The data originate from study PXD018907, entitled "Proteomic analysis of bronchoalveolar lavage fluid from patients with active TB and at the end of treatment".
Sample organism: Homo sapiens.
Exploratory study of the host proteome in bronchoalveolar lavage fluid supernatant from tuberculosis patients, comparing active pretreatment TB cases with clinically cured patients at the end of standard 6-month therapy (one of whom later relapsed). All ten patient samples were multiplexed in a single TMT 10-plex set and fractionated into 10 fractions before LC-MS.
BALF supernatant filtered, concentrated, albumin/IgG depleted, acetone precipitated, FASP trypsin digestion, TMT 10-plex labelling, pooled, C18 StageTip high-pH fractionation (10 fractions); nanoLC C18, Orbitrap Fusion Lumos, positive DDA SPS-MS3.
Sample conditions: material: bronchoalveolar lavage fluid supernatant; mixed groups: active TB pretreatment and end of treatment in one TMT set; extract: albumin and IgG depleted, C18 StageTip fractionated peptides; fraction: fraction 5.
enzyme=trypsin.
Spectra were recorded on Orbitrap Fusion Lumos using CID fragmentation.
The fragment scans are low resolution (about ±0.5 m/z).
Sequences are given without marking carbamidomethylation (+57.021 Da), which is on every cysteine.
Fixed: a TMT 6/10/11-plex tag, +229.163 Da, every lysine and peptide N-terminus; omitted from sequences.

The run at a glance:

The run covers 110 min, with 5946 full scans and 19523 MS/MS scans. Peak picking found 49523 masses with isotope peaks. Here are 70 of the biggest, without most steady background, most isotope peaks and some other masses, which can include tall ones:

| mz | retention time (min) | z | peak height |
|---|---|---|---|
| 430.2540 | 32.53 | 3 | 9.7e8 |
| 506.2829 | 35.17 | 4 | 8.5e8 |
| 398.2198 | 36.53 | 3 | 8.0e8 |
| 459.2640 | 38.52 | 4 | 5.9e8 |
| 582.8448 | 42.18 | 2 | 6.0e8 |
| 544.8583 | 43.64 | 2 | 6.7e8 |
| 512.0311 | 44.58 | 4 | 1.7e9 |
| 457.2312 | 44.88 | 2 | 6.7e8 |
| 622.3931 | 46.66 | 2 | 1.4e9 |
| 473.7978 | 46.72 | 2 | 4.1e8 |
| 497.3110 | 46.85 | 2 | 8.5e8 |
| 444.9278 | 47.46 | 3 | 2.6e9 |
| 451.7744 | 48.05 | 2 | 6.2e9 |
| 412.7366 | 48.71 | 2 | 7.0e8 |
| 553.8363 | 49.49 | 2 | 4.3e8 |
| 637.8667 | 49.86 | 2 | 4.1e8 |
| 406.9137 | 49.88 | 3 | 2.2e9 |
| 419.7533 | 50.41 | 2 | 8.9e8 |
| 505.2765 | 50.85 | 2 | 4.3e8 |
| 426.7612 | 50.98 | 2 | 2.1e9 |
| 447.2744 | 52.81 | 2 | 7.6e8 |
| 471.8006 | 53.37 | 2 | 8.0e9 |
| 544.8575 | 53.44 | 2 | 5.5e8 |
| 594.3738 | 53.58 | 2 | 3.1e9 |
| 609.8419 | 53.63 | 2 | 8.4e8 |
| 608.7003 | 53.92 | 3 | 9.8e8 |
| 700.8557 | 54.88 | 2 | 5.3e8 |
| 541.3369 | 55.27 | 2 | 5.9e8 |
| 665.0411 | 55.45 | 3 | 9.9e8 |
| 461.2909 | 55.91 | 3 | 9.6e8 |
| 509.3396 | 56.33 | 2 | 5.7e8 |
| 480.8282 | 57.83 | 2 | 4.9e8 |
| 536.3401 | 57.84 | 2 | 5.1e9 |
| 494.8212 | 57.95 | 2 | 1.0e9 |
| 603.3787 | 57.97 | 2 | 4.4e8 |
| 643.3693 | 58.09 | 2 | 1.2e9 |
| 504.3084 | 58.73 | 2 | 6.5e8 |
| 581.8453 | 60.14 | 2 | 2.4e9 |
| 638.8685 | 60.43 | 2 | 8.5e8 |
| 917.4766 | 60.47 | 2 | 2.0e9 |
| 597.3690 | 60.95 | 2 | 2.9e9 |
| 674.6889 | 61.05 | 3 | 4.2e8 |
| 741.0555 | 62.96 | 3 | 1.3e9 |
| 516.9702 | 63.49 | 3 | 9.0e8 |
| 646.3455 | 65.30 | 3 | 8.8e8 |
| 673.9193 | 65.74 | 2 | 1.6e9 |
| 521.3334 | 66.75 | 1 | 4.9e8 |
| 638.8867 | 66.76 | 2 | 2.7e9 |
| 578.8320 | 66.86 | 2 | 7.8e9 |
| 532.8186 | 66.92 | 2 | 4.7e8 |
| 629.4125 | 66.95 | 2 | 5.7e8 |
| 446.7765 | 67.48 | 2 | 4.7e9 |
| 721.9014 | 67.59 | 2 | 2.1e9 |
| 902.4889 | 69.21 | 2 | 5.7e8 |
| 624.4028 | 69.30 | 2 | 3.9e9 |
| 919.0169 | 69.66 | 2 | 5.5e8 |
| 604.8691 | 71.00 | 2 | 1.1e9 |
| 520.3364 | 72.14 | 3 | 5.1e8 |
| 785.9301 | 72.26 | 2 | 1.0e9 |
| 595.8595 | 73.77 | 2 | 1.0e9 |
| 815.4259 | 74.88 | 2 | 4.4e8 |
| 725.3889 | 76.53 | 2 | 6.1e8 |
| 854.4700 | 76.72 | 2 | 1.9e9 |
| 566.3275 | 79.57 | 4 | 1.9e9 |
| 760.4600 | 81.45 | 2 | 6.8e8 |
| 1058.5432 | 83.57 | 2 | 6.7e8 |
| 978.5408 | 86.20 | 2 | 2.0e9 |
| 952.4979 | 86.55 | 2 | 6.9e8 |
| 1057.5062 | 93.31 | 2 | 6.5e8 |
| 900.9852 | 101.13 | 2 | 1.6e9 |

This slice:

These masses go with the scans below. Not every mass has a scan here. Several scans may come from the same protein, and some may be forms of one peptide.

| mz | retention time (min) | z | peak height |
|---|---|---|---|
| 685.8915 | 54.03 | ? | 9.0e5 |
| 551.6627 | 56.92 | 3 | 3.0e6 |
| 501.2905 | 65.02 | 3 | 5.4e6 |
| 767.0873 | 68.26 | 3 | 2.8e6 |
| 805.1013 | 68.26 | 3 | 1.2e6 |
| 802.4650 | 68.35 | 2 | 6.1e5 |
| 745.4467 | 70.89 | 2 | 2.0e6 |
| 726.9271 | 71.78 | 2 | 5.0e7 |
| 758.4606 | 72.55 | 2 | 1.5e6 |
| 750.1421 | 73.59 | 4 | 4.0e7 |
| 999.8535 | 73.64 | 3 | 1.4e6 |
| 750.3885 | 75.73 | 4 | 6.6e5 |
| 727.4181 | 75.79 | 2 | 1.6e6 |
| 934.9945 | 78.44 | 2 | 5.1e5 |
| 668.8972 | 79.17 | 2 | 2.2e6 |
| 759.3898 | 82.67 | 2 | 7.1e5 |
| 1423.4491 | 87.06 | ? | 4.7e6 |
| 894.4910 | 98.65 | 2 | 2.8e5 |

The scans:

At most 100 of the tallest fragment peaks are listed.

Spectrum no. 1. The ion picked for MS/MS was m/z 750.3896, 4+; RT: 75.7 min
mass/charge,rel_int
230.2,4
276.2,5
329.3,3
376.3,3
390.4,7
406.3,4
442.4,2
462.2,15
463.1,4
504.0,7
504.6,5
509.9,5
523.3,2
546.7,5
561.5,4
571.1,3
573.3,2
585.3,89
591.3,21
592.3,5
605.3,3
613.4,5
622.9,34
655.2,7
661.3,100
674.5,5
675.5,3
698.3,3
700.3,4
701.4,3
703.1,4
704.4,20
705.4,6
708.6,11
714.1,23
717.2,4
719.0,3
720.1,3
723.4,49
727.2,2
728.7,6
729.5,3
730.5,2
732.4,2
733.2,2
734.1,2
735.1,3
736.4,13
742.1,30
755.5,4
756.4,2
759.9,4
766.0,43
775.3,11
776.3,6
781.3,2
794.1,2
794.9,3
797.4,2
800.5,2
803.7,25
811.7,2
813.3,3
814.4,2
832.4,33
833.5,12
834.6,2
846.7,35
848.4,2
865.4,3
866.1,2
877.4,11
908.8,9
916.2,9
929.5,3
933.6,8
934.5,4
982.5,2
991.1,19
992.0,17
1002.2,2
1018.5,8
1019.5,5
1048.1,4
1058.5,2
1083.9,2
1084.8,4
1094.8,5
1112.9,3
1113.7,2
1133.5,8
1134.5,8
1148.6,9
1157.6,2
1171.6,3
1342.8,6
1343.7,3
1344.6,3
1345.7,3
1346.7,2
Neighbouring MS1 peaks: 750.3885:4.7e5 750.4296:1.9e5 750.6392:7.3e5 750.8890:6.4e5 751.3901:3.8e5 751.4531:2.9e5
Fragment matches: b13^3+ (661.3); b11^3+ or b6^2+ (585.3); b14^3+ (723.4); b16^3+ (766.0); b18^3+ (846.7); b12^3+ (622.9); y8 (832.4); b15^3+ (742.1); b17^3+ (803.7); y5 (591.3); y6 (704.4); b13^2+ (991.1); y4 (462.2); y13-H2O^2+ or b15-H2O^3+ (736.4); y8 M+1 (833.5); b11^2+ (877.4); y7 (775.3); y16^2+ (916.2); b20^3+ (908.8); y9 (1018.5); y10 (1133.5); b12^2+ (933.6); y7 M+1 (776.3); y6 M+1 (705.4); y9 M+1 (1019.5); y5 M+1 (592.3); b4 (674.5); y2 (276.2); y4 M+1 (463.1); b4 M+1 (675.5); y5-H2O (573.3)
Possible sequences:
  YPALHKPEN[Deamidated]QDIDWGALEGETR | 0.90

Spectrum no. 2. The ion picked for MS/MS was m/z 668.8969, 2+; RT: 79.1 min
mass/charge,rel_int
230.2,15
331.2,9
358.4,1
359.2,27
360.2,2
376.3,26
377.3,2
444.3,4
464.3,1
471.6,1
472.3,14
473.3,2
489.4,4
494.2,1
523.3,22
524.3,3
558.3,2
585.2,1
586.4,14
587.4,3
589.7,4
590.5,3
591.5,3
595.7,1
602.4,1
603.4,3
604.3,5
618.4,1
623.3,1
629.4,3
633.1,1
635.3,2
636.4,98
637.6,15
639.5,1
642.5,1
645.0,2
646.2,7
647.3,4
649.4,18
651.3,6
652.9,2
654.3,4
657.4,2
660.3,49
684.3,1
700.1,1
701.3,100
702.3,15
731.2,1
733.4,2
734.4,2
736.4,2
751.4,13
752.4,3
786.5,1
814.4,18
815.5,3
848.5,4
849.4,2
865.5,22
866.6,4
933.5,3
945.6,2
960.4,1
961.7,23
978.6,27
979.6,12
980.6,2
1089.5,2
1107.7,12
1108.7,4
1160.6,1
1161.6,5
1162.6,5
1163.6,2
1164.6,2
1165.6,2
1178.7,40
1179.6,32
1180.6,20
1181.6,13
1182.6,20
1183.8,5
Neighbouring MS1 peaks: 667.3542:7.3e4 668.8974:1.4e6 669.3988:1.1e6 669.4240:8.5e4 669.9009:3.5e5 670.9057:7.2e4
Fragment matches: b4 (701.3); y3 (636.4); precursor-H2O^2+ (660.3); b1 (359.2); y6 (978.6); y1 (376.3); y2 (523.3); y5 (865.5); b5 (814.4); b4 M+1 (702.3); b3 (586.4); b2 (472.3); y4 (751.4); y6 M+1 (979.6); a1 (331.2); a2 (444.3); y5-NH3 (848.5); y5 M+1 (866.6); b3 M+1 (587.4); b5 M+1 (815.5); y4 M+1 (752.4); a6 (933.5); y2 M+1 (524.3); y4-H2O (733.4); b2 M+1 (473.3); b1 M+1 (360.2); y1 M+1 (377.3); y5-NH3 M+1 (849.4)
Possible sequences:
  ELNDLFK | 0.99

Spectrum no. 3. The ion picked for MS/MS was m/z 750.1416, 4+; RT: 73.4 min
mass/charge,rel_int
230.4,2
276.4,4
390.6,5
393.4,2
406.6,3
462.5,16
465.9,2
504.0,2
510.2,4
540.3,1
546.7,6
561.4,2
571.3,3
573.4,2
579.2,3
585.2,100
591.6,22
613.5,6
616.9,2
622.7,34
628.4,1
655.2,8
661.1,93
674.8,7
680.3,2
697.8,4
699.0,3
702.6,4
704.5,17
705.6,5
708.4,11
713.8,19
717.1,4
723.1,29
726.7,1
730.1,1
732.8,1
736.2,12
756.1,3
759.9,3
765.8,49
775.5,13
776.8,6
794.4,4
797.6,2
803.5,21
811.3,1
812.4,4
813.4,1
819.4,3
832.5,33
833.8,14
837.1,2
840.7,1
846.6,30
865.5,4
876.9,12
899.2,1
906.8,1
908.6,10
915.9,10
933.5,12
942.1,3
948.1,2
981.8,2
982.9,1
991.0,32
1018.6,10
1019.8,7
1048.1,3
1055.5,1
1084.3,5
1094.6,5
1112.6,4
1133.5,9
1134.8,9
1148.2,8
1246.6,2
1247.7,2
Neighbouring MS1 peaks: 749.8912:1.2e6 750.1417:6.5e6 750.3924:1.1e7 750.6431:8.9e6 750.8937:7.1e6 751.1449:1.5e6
Relative to scan 1, the neutral mass is about 0.99 Da lighter. Recurring here: that scan's b18^3+, b20^3+, y2, y6, y7, y8, y9 and y10.
Fragment matches: b6^2+ (585.2); b13^3+ (661.1); b16^3+ (765.8); b12^3+ (622.7); y8 (832.5); b13^2+ (991.0); b18^3+ (846.6); b14^3+ (723.1); b17^3+ (803.5); y6 (704.5); y7 (775.5); b11^2+ (876.9); b12^2+ (933.5); b20^3+ (908.6); y9 (1018.6); y10 (1133.5); y6 M+1 (705.6); y2 (276.4); b5^2+ (406.6); b1 (393.4); b3 (561.4)
Possible sequences:
  YPALHKPENQDIDWGALEGETR | 0.99

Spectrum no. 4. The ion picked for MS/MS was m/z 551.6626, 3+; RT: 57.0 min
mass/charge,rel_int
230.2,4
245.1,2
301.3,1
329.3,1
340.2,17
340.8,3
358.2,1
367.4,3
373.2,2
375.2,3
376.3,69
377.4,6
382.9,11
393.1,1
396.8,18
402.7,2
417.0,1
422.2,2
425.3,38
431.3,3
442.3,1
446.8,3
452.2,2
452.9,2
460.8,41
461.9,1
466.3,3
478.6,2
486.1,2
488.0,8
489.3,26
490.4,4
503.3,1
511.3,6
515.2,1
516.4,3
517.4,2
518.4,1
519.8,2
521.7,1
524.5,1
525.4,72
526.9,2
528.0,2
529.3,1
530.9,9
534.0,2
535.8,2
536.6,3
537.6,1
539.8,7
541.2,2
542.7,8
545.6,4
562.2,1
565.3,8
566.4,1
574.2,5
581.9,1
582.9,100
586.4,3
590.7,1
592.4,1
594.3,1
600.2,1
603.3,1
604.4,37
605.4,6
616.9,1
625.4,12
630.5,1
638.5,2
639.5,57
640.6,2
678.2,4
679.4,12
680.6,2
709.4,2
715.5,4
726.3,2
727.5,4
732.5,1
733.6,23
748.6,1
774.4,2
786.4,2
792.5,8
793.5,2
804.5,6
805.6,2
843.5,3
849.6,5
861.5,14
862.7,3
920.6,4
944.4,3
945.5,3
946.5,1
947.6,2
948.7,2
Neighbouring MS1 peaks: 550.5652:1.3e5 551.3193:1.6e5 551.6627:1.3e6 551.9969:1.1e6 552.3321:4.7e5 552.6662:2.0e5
Fragment matches: b9^2+ (582.9); b8^2+ (525.4); y1 (376.3); b10^2+ (639.5); b7^2+ (460.8); b6^2+ (425.3); y3 (604.4); y2 (489.3); b5^2+ (396.8); b4^2+ (340.2); y6 (861.5); b4 (679.4); y7^2+ (488.0); b3 (565.3); b5 (792.5); y3 M+1 (605.4); y1 M+1 (377.4); y5 (804.5); b6 (849.6); y4-H2O (715.5); y2 M+1 (490.4); b7 (920.6); y6^2+ (431.3); b2 (466.3); y6-H2O (843.5); y3-H2O (586.4); y6 M+1 (862.7); y5^2+ (402.7); y5 M+1 (805.6); b5 M+1 (793.5); b3 M+1 (566.4)
Possible sequences:
  HVVNIGAEDLK | 0.99

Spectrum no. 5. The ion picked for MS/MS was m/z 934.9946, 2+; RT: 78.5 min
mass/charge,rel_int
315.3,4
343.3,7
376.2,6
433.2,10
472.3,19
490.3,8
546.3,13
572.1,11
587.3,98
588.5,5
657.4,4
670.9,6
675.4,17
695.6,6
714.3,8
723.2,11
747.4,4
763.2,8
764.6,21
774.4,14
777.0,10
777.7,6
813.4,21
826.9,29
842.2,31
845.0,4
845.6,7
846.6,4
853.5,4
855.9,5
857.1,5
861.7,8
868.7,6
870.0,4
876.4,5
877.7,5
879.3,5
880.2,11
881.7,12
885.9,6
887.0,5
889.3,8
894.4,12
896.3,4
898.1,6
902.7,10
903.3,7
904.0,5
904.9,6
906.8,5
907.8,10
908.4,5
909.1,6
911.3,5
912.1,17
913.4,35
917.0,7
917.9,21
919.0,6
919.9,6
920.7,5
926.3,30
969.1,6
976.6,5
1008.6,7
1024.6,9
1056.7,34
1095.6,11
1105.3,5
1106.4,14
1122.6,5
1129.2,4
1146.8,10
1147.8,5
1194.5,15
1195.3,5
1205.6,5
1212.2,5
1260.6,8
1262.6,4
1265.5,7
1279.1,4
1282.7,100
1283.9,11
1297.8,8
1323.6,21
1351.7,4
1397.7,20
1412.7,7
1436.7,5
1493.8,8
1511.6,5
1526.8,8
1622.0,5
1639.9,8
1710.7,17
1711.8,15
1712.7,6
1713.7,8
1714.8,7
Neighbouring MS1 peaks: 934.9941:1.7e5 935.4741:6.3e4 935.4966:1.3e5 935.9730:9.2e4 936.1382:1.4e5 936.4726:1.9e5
Fragment matches: y9 (1282.7); b3 (587.3); precursor-H2O^2+ (926.3); b9 (1323.6); y10 (1397.7); b2 (472.3); y4 (675.4); b8 (1194.5); y5 (774.4); y3 (546.3); b7 (1095.6); y9 M+1 (1283.9); y2 (433.2); b6 (1024.6); y11 (1526.8); b11 (1493.8); y7 (1008.6); y9-NH3 (1265.5); b1 (343.3); y1 (376.2); b10 (1436.7); b8 M+1 (1195.3); y8 (1122.6); b4 (747.4); a1 (315.3); y4-H2O (657.4)
Possible sequences:
  LEN[Deamidated]CNYAVELGK | 0.90
  IEN[Deamidated]CNYAVELGK | 0.10
The I/L forms fit the peaks equally well.

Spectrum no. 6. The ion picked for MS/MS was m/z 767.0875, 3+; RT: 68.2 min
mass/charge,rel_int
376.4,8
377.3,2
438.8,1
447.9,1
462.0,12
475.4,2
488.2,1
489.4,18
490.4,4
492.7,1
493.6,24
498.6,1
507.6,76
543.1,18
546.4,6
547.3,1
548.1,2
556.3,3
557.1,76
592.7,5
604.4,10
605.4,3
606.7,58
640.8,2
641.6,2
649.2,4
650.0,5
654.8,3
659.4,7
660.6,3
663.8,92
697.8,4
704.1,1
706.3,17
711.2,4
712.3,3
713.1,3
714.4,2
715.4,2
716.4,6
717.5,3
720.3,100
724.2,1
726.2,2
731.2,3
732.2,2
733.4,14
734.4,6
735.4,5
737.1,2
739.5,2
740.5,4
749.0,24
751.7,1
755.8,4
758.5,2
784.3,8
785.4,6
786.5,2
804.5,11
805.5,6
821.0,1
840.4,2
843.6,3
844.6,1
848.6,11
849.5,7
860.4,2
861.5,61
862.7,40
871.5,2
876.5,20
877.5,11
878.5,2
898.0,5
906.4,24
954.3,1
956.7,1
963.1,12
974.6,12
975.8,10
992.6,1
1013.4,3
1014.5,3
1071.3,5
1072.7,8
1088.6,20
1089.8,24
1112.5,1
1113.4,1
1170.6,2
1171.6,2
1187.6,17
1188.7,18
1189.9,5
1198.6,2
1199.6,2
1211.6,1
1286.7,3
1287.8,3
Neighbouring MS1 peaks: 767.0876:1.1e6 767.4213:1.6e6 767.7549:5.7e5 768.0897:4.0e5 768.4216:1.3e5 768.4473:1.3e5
Against scan 4, this peptide measures about 646.27 Da heavier. Recurring here: that scan's y1, y2, y3, y5 and y6. Shifted by that mass, divided by the ion's charge: scan 4's b4^2+ to 663.8 (b11^2+ here), b5^2+ to 720.3 (b12^2+ here), b8^2+ to 848.6 (b15^2+ here), b9^2+ to 906.4 (b16^2+ here).
Fragment matches: b12^2+ (720.3); b11^2+ (663.8); b9^2+ (557.1); b8^2+ (507.6); y6 (861.5); b10^2+ (606.7); b16^2+ (906.4); y8 (1088.6); b7 (876.5); y2 (489.4); y9 (1187.6); y4 (733.4); y7 (974.6); y5 (804.5); b15^2+ (848.6); y3 (604.4); y1 (376.4); b5 (659.4); y5 M+1 (805.5); y4 M+1 (734.4); b4 (546.4); y2 M+1 (490.4); b5 M+1 (660.6); y3 M+1 (605.4); b8 (1013.4); y6-H2O (843.6); y10 (1286.7); y1 M+1 (377.3); y6-H2O M+1 (844.6); b4 M+1 (547.3)
Possible sequences:
  SASAIGCHVVNIGAEDLK | 0.99

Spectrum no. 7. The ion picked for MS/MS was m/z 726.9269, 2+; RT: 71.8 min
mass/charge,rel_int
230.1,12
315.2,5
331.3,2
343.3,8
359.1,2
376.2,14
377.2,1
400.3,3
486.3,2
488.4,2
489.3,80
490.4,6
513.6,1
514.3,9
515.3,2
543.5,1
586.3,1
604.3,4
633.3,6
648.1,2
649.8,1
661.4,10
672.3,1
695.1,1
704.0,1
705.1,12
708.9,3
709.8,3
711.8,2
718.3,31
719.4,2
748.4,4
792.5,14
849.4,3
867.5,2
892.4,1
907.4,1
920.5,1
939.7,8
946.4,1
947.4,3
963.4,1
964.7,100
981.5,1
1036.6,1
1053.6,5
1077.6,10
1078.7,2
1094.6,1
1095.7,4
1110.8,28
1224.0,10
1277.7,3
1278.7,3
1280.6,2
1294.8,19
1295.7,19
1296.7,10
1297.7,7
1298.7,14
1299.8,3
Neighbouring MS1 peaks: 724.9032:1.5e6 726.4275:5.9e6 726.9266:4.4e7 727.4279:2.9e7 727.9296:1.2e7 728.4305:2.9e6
Fragment matches: b7 (964.7); y2 (489.3); precursor-H2O^2+ (718.3); y1 (376.2); y5 (792.5); b4 (661.4); b8 (1077.6); b3 (514.3); b1 (343.3); a4 (633.3); y2 M+1 (490.4); a1 (315.2); y7 (1053.6); y3 (604.3); b5 (748.4); b2 (400.3); b7-NH3 (947.4); b6 (849.4); a3 (486.3); y1-NH3 (359.1); b8 M+1 (1078.7); b3 M+1 (515.3); y1 M+1 (377.2)
Possible sequences:
  IGNFSTDIK | 0.99

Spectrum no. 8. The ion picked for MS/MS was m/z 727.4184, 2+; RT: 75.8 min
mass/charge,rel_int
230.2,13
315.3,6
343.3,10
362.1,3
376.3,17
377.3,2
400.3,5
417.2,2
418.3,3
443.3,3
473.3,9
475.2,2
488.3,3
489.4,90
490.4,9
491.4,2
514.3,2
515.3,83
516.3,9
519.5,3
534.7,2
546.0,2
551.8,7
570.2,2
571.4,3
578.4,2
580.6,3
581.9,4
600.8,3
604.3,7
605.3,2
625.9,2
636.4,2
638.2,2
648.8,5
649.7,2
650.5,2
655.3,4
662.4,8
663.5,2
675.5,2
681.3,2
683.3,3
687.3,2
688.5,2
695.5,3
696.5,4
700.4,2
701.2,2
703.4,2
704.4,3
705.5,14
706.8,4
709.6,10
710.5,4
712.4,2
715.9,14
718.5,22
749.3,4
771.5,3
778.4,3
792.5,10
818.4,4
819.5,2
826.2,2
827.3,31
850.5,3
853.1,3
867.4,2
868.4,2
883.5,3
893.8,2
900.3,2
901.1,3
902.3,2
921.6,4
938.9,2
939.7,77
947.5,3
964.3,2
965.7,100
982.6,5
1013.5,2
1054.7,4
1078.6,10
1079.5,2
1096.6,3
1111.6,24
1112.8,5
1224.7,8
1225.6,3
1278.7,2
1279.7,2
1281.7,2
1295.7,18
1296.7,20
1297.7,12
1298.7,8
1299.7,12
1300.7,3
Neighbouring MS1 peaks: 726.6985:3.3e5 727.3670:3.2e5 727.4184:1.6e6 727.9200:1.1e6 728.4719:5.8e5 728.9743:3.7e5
Compared with scan 7, this peptide measures about 0.98 Da heavier. The peaks in common include that scan's b1, b2, y1, y2, y3 and y5.
Fragment matches: b7 (965.7); y2 (489.4); b3 (515.3); y6 (939.7); y8 (1111.6); precursor-H2O^2+ (718.5); y1 (376.3); y4 (705.5); b1 (343.3); y5 (792.5); b8 (1078.6); y2 M+1 (490.4); b3 M+1 (516.3); b4 (662.4); y3 (604.3); a1 (315.3); b2 (400.3); y7 (1054.7); y6-H2O (921.6); b6 (850.5); b7-H2O (947.5); y1 M+1 (377.3); y4-NH3 (688.5); b4 M+1 (663.5); y3 M+1 (605.3); b8 M+1 (1079.5)
Possible sequences:
  IGN[Deamidated]FSTDIK | 0.99

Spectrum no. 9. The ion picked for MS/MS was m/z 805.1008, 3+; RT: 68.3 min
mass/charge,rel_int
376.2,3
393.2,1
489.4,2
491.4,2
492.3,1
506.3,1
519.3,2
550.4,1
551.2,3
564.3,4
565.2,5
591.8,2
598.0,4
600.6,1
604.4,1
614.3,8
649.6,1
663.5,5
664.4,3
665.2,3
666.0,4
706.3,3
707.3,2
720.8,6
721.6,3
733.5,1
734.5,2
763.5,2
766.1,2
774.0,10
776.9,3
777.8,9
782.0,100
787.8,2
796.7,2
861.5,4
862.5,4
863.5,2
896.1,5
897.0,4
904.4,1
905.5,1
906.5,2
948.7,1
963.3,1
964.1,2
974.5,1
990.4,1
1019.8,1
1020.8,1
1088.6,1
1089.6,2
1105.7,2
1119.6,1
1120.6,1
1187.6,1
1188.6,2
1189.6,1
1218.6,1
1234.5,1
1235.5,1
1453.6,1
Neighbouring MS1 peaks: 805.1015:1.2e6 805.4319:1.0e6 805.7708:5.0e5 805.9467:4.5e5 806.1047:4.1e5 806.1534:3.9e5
Against scan 6, this peptide measures about 114.04 Da heavier. The two peak together, so the shorter may have broken off the longer in the ion source. The peaks in common include that scan's y1, y2 and y6. Shifted by that mass, divided by the ion's charge: that scan's b8^2+ to 564.3 (b9^2+ here), b9^2+ to 614.3 (b10^2+ here), b10^2+ to 663.5 (b11^2+ here), b12^2+ to 776.9 (b13^2+ here).
Fragment matches: b10^2+ (614.3); b11^2+ (663.5); y6 (861.5); b9^2+ (564.3); y1 (376.2); b13^2+ (776.9); y2 (489.4)
Possible sequences:
  NSASAIGCHVVNIGAEDLK | 0.99

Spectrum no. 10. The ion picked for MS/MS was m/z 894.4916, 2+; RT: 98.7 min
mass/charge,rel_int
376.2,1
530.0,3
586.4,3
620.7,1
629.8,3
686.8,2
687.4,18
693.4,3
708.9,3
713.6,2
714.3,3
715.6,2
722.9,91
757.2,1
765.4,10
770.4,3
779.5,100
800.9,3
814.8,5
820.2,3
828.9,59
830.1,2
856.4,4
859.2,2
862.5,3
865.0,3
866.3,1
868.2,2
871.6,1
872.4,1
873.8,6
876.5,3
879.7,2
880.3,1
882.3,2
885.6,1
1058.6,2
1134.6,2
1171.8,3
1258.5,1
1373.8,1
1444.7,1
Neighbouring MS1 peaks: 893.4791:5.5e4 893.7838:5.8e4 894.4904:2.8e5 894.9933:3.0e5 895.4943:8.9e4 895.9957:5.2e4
Fragment matches: b12^2+ (779.5); b11^2+ (722.9); b13^2+ (828.9); b10^2+ (687.4); b5 (856.4); b4 (693.4); b8^2+ (586.4); b8 (1171.8); b9^2+ (629.8); b7 (1058.6); b11 (1444.7)
Possible sequences:
  VNHLYSDLSDALVI | 0.99

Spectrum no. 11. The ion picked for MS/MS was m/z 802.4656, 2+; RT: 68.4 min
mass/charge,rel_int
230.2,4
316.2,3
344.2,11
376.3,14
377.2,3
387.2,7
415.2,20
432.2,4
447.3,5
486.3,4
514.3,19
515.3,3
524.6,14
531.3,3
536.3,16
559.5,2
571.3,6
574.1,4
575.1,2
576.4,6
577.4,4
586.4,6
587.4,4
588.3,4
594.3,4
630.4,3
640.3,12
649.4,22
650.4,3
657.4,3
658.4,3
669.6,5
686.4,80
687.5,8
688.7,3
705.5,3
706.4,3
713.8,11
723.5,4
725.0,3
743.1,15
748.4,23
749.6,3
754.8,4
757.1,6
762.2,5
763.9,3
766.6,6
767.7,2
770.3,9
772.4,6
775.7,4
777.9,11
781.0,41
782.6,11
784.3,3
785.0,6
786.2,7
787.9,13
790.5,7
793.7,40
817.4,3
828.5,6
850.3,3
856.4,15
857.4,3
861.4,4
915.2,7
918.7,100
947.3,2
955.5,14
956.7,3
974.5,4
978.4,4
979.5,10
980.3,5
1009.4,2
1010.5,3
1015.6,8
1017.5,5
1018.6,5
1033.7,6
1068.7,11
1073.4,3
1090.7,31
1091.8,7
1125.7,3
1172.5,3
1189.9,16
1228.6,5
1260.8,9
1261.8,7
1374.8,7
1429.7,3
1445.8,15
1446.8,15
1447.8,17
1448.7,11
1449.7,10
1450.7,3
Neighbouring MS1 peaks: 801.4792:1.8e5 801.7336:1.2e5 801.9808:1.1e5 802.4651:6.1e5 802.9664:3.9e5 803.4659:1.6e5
Fragment matches: y6 (918.7); b5 (686.4); precursor-H2O^2+ (793.7); y8 (1090.7); y4 (748.4); y3 (649.4); b2 (415.2); b3 (514.3); y2 (536.3); b7 (856.4); b8 (955.5); y1 (376.3); b1 (344.2); b9 (1068.7); y10 (1260.8); b5 M+1 (687.5); y7-H2O (1015.6); y8 M+1 (1091.8); a2 (387.2); y10 M+1 (1261.8); y7 (1033.7); a7 (828.5); b4 (571.3); b10 (1228.6); a3 (486.3); b3 M+1 (515.3); a5 (658.4); b8 M+1 (956.7); b7 M+1 (857.4); a1 (316.2); y3 M+1 (650.4); y1 M+1 (377.2)
Possible sequences:
  NAVGDGIVLCK | 0.99

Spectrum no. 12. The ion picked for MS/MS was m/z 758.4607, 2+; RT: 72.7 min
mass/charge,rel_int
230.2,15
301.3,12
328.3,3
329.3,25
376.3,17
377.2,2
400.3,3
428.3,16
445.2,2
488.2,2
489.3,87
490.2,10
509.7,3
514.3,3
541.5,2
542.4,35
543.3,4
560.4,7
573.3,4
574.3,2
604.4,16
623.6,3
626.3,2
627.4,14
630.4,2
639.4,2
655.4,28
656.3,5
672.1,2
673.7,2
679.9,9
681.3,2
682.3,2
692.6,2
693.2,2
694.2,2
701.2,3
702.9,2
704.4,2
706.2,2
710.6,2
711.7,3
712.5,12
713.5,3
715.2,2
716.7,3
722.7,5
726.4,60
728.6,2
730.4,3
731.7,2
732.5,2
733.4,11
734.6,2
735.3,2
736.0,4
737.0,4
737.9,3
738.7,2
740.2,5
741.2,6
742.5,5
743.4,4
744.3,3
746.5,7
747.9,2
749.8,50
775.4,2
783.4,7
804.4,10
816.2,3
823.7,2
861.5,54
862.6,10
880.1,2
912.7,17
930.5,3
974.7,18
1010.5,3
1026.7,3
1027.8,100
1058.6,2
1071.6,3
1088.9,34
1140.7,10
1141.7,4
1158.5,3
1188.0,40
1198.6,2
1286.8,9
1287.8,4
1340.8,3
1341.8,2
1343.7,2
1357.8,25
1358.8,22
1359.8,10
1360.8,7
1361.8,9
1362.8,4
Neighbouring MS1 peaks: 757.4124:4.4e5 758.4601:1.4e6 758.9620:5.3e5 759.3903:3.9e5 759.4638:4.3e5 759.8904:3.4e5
Against scan 4, the neutral mass is about 137.06 Da lighter. The peaks in common include that scan's y1, y2, y3, y5 and y6. Moved by the same mass: scan 4's b2 to 329.3 (b1 here), b3 to 428.3 (b2 here), b4 to 542.4 (b3 here), b5 to 655.4 (b4 here), b6 to 712.5 (b5 here).
Fragment matches: b8 (1027.8); y2 (489.3); y6 (861.5); precursor-H2O^2+ (749.8); y9 (1188.0); b3 (542.4); y8 (1088.9); b4 (655.4); b1 (329.3); y7 (974.7); b7 (912.7); y1 (376.3); b2 (428.3); y3 (604.4); a4 (627.4); a1 (301.3); b5 (712.5); y4 (733.4); y5 (804.4); y6 M+1 (862.6); y2 M+1 (490.2); b9 (1140.7); b6 (783.4); b4 M+1 (656.3); b3 M+1 (543.3); b9 M+1 (1141.7); b8-NH3 (1010.5); a2 (400.3); b5 M+1 (713.5); y8-NH3 (1071.6); y1 M+1 (377.2); y4 M+1 (734.6)
Possible sequences:
  VVNIGAEDLK | 0.99

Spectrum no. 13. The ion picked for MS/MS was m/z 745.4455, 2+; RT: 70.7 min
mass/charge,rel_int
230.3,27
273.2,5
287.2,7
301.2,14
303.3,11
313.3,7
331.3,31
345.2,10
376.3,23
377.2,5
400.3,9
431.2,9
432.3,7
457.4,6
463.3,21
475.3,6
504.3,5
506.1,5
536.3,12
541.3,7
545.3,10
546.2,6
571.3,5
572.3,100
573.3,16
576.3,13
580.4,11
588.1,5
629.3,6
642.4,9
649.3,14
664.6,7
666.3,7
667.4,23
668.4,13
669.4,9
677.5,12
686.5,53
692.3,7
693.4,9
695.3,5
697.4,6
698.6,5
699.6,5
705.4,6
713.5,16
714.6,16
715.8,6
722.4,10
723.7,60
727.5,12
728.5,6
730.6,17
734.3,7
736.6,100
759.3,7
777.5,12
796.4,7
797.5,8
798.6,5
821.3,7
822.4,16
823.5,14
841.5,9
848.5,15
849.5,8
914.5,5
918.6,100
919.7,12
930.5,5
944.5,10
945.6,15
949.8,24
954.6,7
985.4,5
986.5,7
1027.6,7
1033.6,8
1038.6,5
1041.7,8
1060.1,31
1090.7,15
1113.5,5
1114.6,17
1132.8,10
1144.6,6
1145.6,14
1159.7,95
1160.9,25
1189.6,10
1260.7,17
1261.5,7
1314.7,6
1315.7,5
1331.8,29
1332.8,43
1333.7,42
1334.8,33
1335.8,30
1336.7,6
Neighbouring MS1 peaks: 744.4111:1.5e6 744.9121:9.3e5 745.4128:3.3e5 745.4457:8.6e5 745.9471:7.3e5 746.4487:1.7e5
Relative to scan 11, this peptide measures about 114.04 Da lighter. Recurring here: scan 11's y1, y2, y3, y6, y7 and y8. Shifted by that mass: that scan's b2 to 301.2 (b1 here), b3 to 400.3 (b2 here), b4 to 457.4 (b3 here), b5 to 572.3 (b4 here), b8 to 841.5 (b7 here).
Fragment matches: precursor-H2O^2+ (736.6); y6 (918.6); b4 (572.3); y1 (376.3); b9 (1114.6); y4-H2O (730.6); b4 M+1 (573.3); y8 (1090.7); y3 (649.3); b1 (301.2); y2 (536.3); y6 M+1 (919.7); y9 (1189.6); y5^2+ (431.2); b2 (400.3); b7 (841.5); y7 (1033.6); b8 (954.6); b5 (629.3); b3 (457.4); y1 M+1 (377.2); a1 (273.2)
Possible sequences:
  AVGDGIVLCK | 0.99

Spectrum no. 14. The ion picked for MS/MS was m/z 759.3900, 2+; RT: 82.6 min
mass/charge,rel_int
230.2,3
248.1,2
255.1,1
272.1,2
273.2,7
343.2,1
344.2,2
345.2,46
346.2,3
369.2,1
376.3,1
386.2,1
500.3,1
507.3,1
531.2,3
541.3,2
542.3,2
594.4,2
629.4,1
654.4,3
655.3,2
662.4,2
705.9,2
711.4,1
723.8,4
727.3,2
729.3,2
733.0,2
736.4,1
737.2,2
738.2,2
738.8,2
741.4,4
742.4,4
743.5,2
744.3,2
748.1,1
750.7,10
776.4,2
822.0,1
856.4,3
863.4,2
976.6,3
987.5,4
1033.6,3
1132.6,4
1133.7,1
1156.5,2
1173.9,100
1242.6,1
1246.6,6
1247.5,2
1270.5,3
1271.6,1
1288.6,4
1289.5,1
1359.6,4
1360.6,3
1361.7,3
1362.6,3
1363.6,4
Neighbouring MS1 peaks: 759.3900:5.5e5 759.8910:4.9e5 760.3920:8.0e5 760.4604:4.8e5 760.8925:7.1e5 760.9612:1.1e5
Fragment matches: b1 (345.2); precursor-H2O^2+ (750.7); b9 (1246.6); y9 (987.5); b8 (1132.6); b2 (531.2); y8 (856.4); b6 (976.6); b7 (1033.6); y5 (542.3); b5 (863.4); y2 (272.1); b9 M+1 (1247.5); b8 M+1 (1133.7); y3 (386.2)
Possible sequences:
  N[Deamidated]WMNSLGVNPR | 0.99

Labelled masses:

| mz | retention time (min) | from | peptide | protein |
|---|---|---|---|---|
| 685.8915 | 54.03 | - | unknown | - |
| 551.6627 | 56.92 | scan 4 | HVVNIGAEDLK | LCP1 |
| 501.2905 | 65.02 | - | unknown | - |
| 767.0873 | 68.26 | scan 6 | SASAIGCHVVNIGAEDLK | LCP1 |
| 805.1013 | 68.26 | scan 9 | NSASAIGCHVVNIGAEDLK | LCP1 |
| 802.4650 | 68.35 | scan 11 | NAVGDGIVLCK | LCP1 |
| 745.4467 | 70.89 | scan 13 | AVGDGIVLCK | LCP1 (or a close relative) |
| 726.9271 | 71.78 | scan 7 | IGNFSTDIK | LCP1 |
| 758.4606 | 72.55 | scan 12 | VVNIGAEDLK | LCP1 |
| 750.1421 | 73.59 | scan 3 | YPALHKPENQDIDWGALEGETR | LCP1 |
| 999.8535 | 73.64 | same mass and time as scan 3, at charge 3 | YPALHKPENQDIDWGALEGETR | LCP1 |
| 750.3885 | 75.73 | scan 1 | YPALHKPEN[Deamidated]QDIDWGALEGETR | LCP1 |
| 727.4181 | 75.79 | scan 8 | IGN[Deamidated]FSTDIK | LCP1 |
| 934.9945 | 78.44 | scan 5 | LEN[Deamidated]CNYAVELGK | LCP1 (or a close relative) |
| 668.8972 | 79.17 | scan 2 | ELNDLFK | LCP1 |
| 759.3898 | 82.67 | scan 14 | N[Deamidated]WMNSLGVNPR | LCP1 |
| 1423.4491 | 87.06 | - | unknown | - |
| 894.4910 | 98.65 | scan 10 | VNHLYSDLSDALVI | LCP1 |

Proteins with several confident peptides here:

- Scans 1, 2, 3, 4, 5, 6, 7, 8, 9, 10, 11, 12, 13 and 14: 12 peptides of Plastin-2 (LCP1, P13796). These scans cover residues 33-39, 155-165, 199-217, 286-294, 374-395, 402-426 and 457-468 of its 627 residues. 2 of the peptides could also come from a close relative.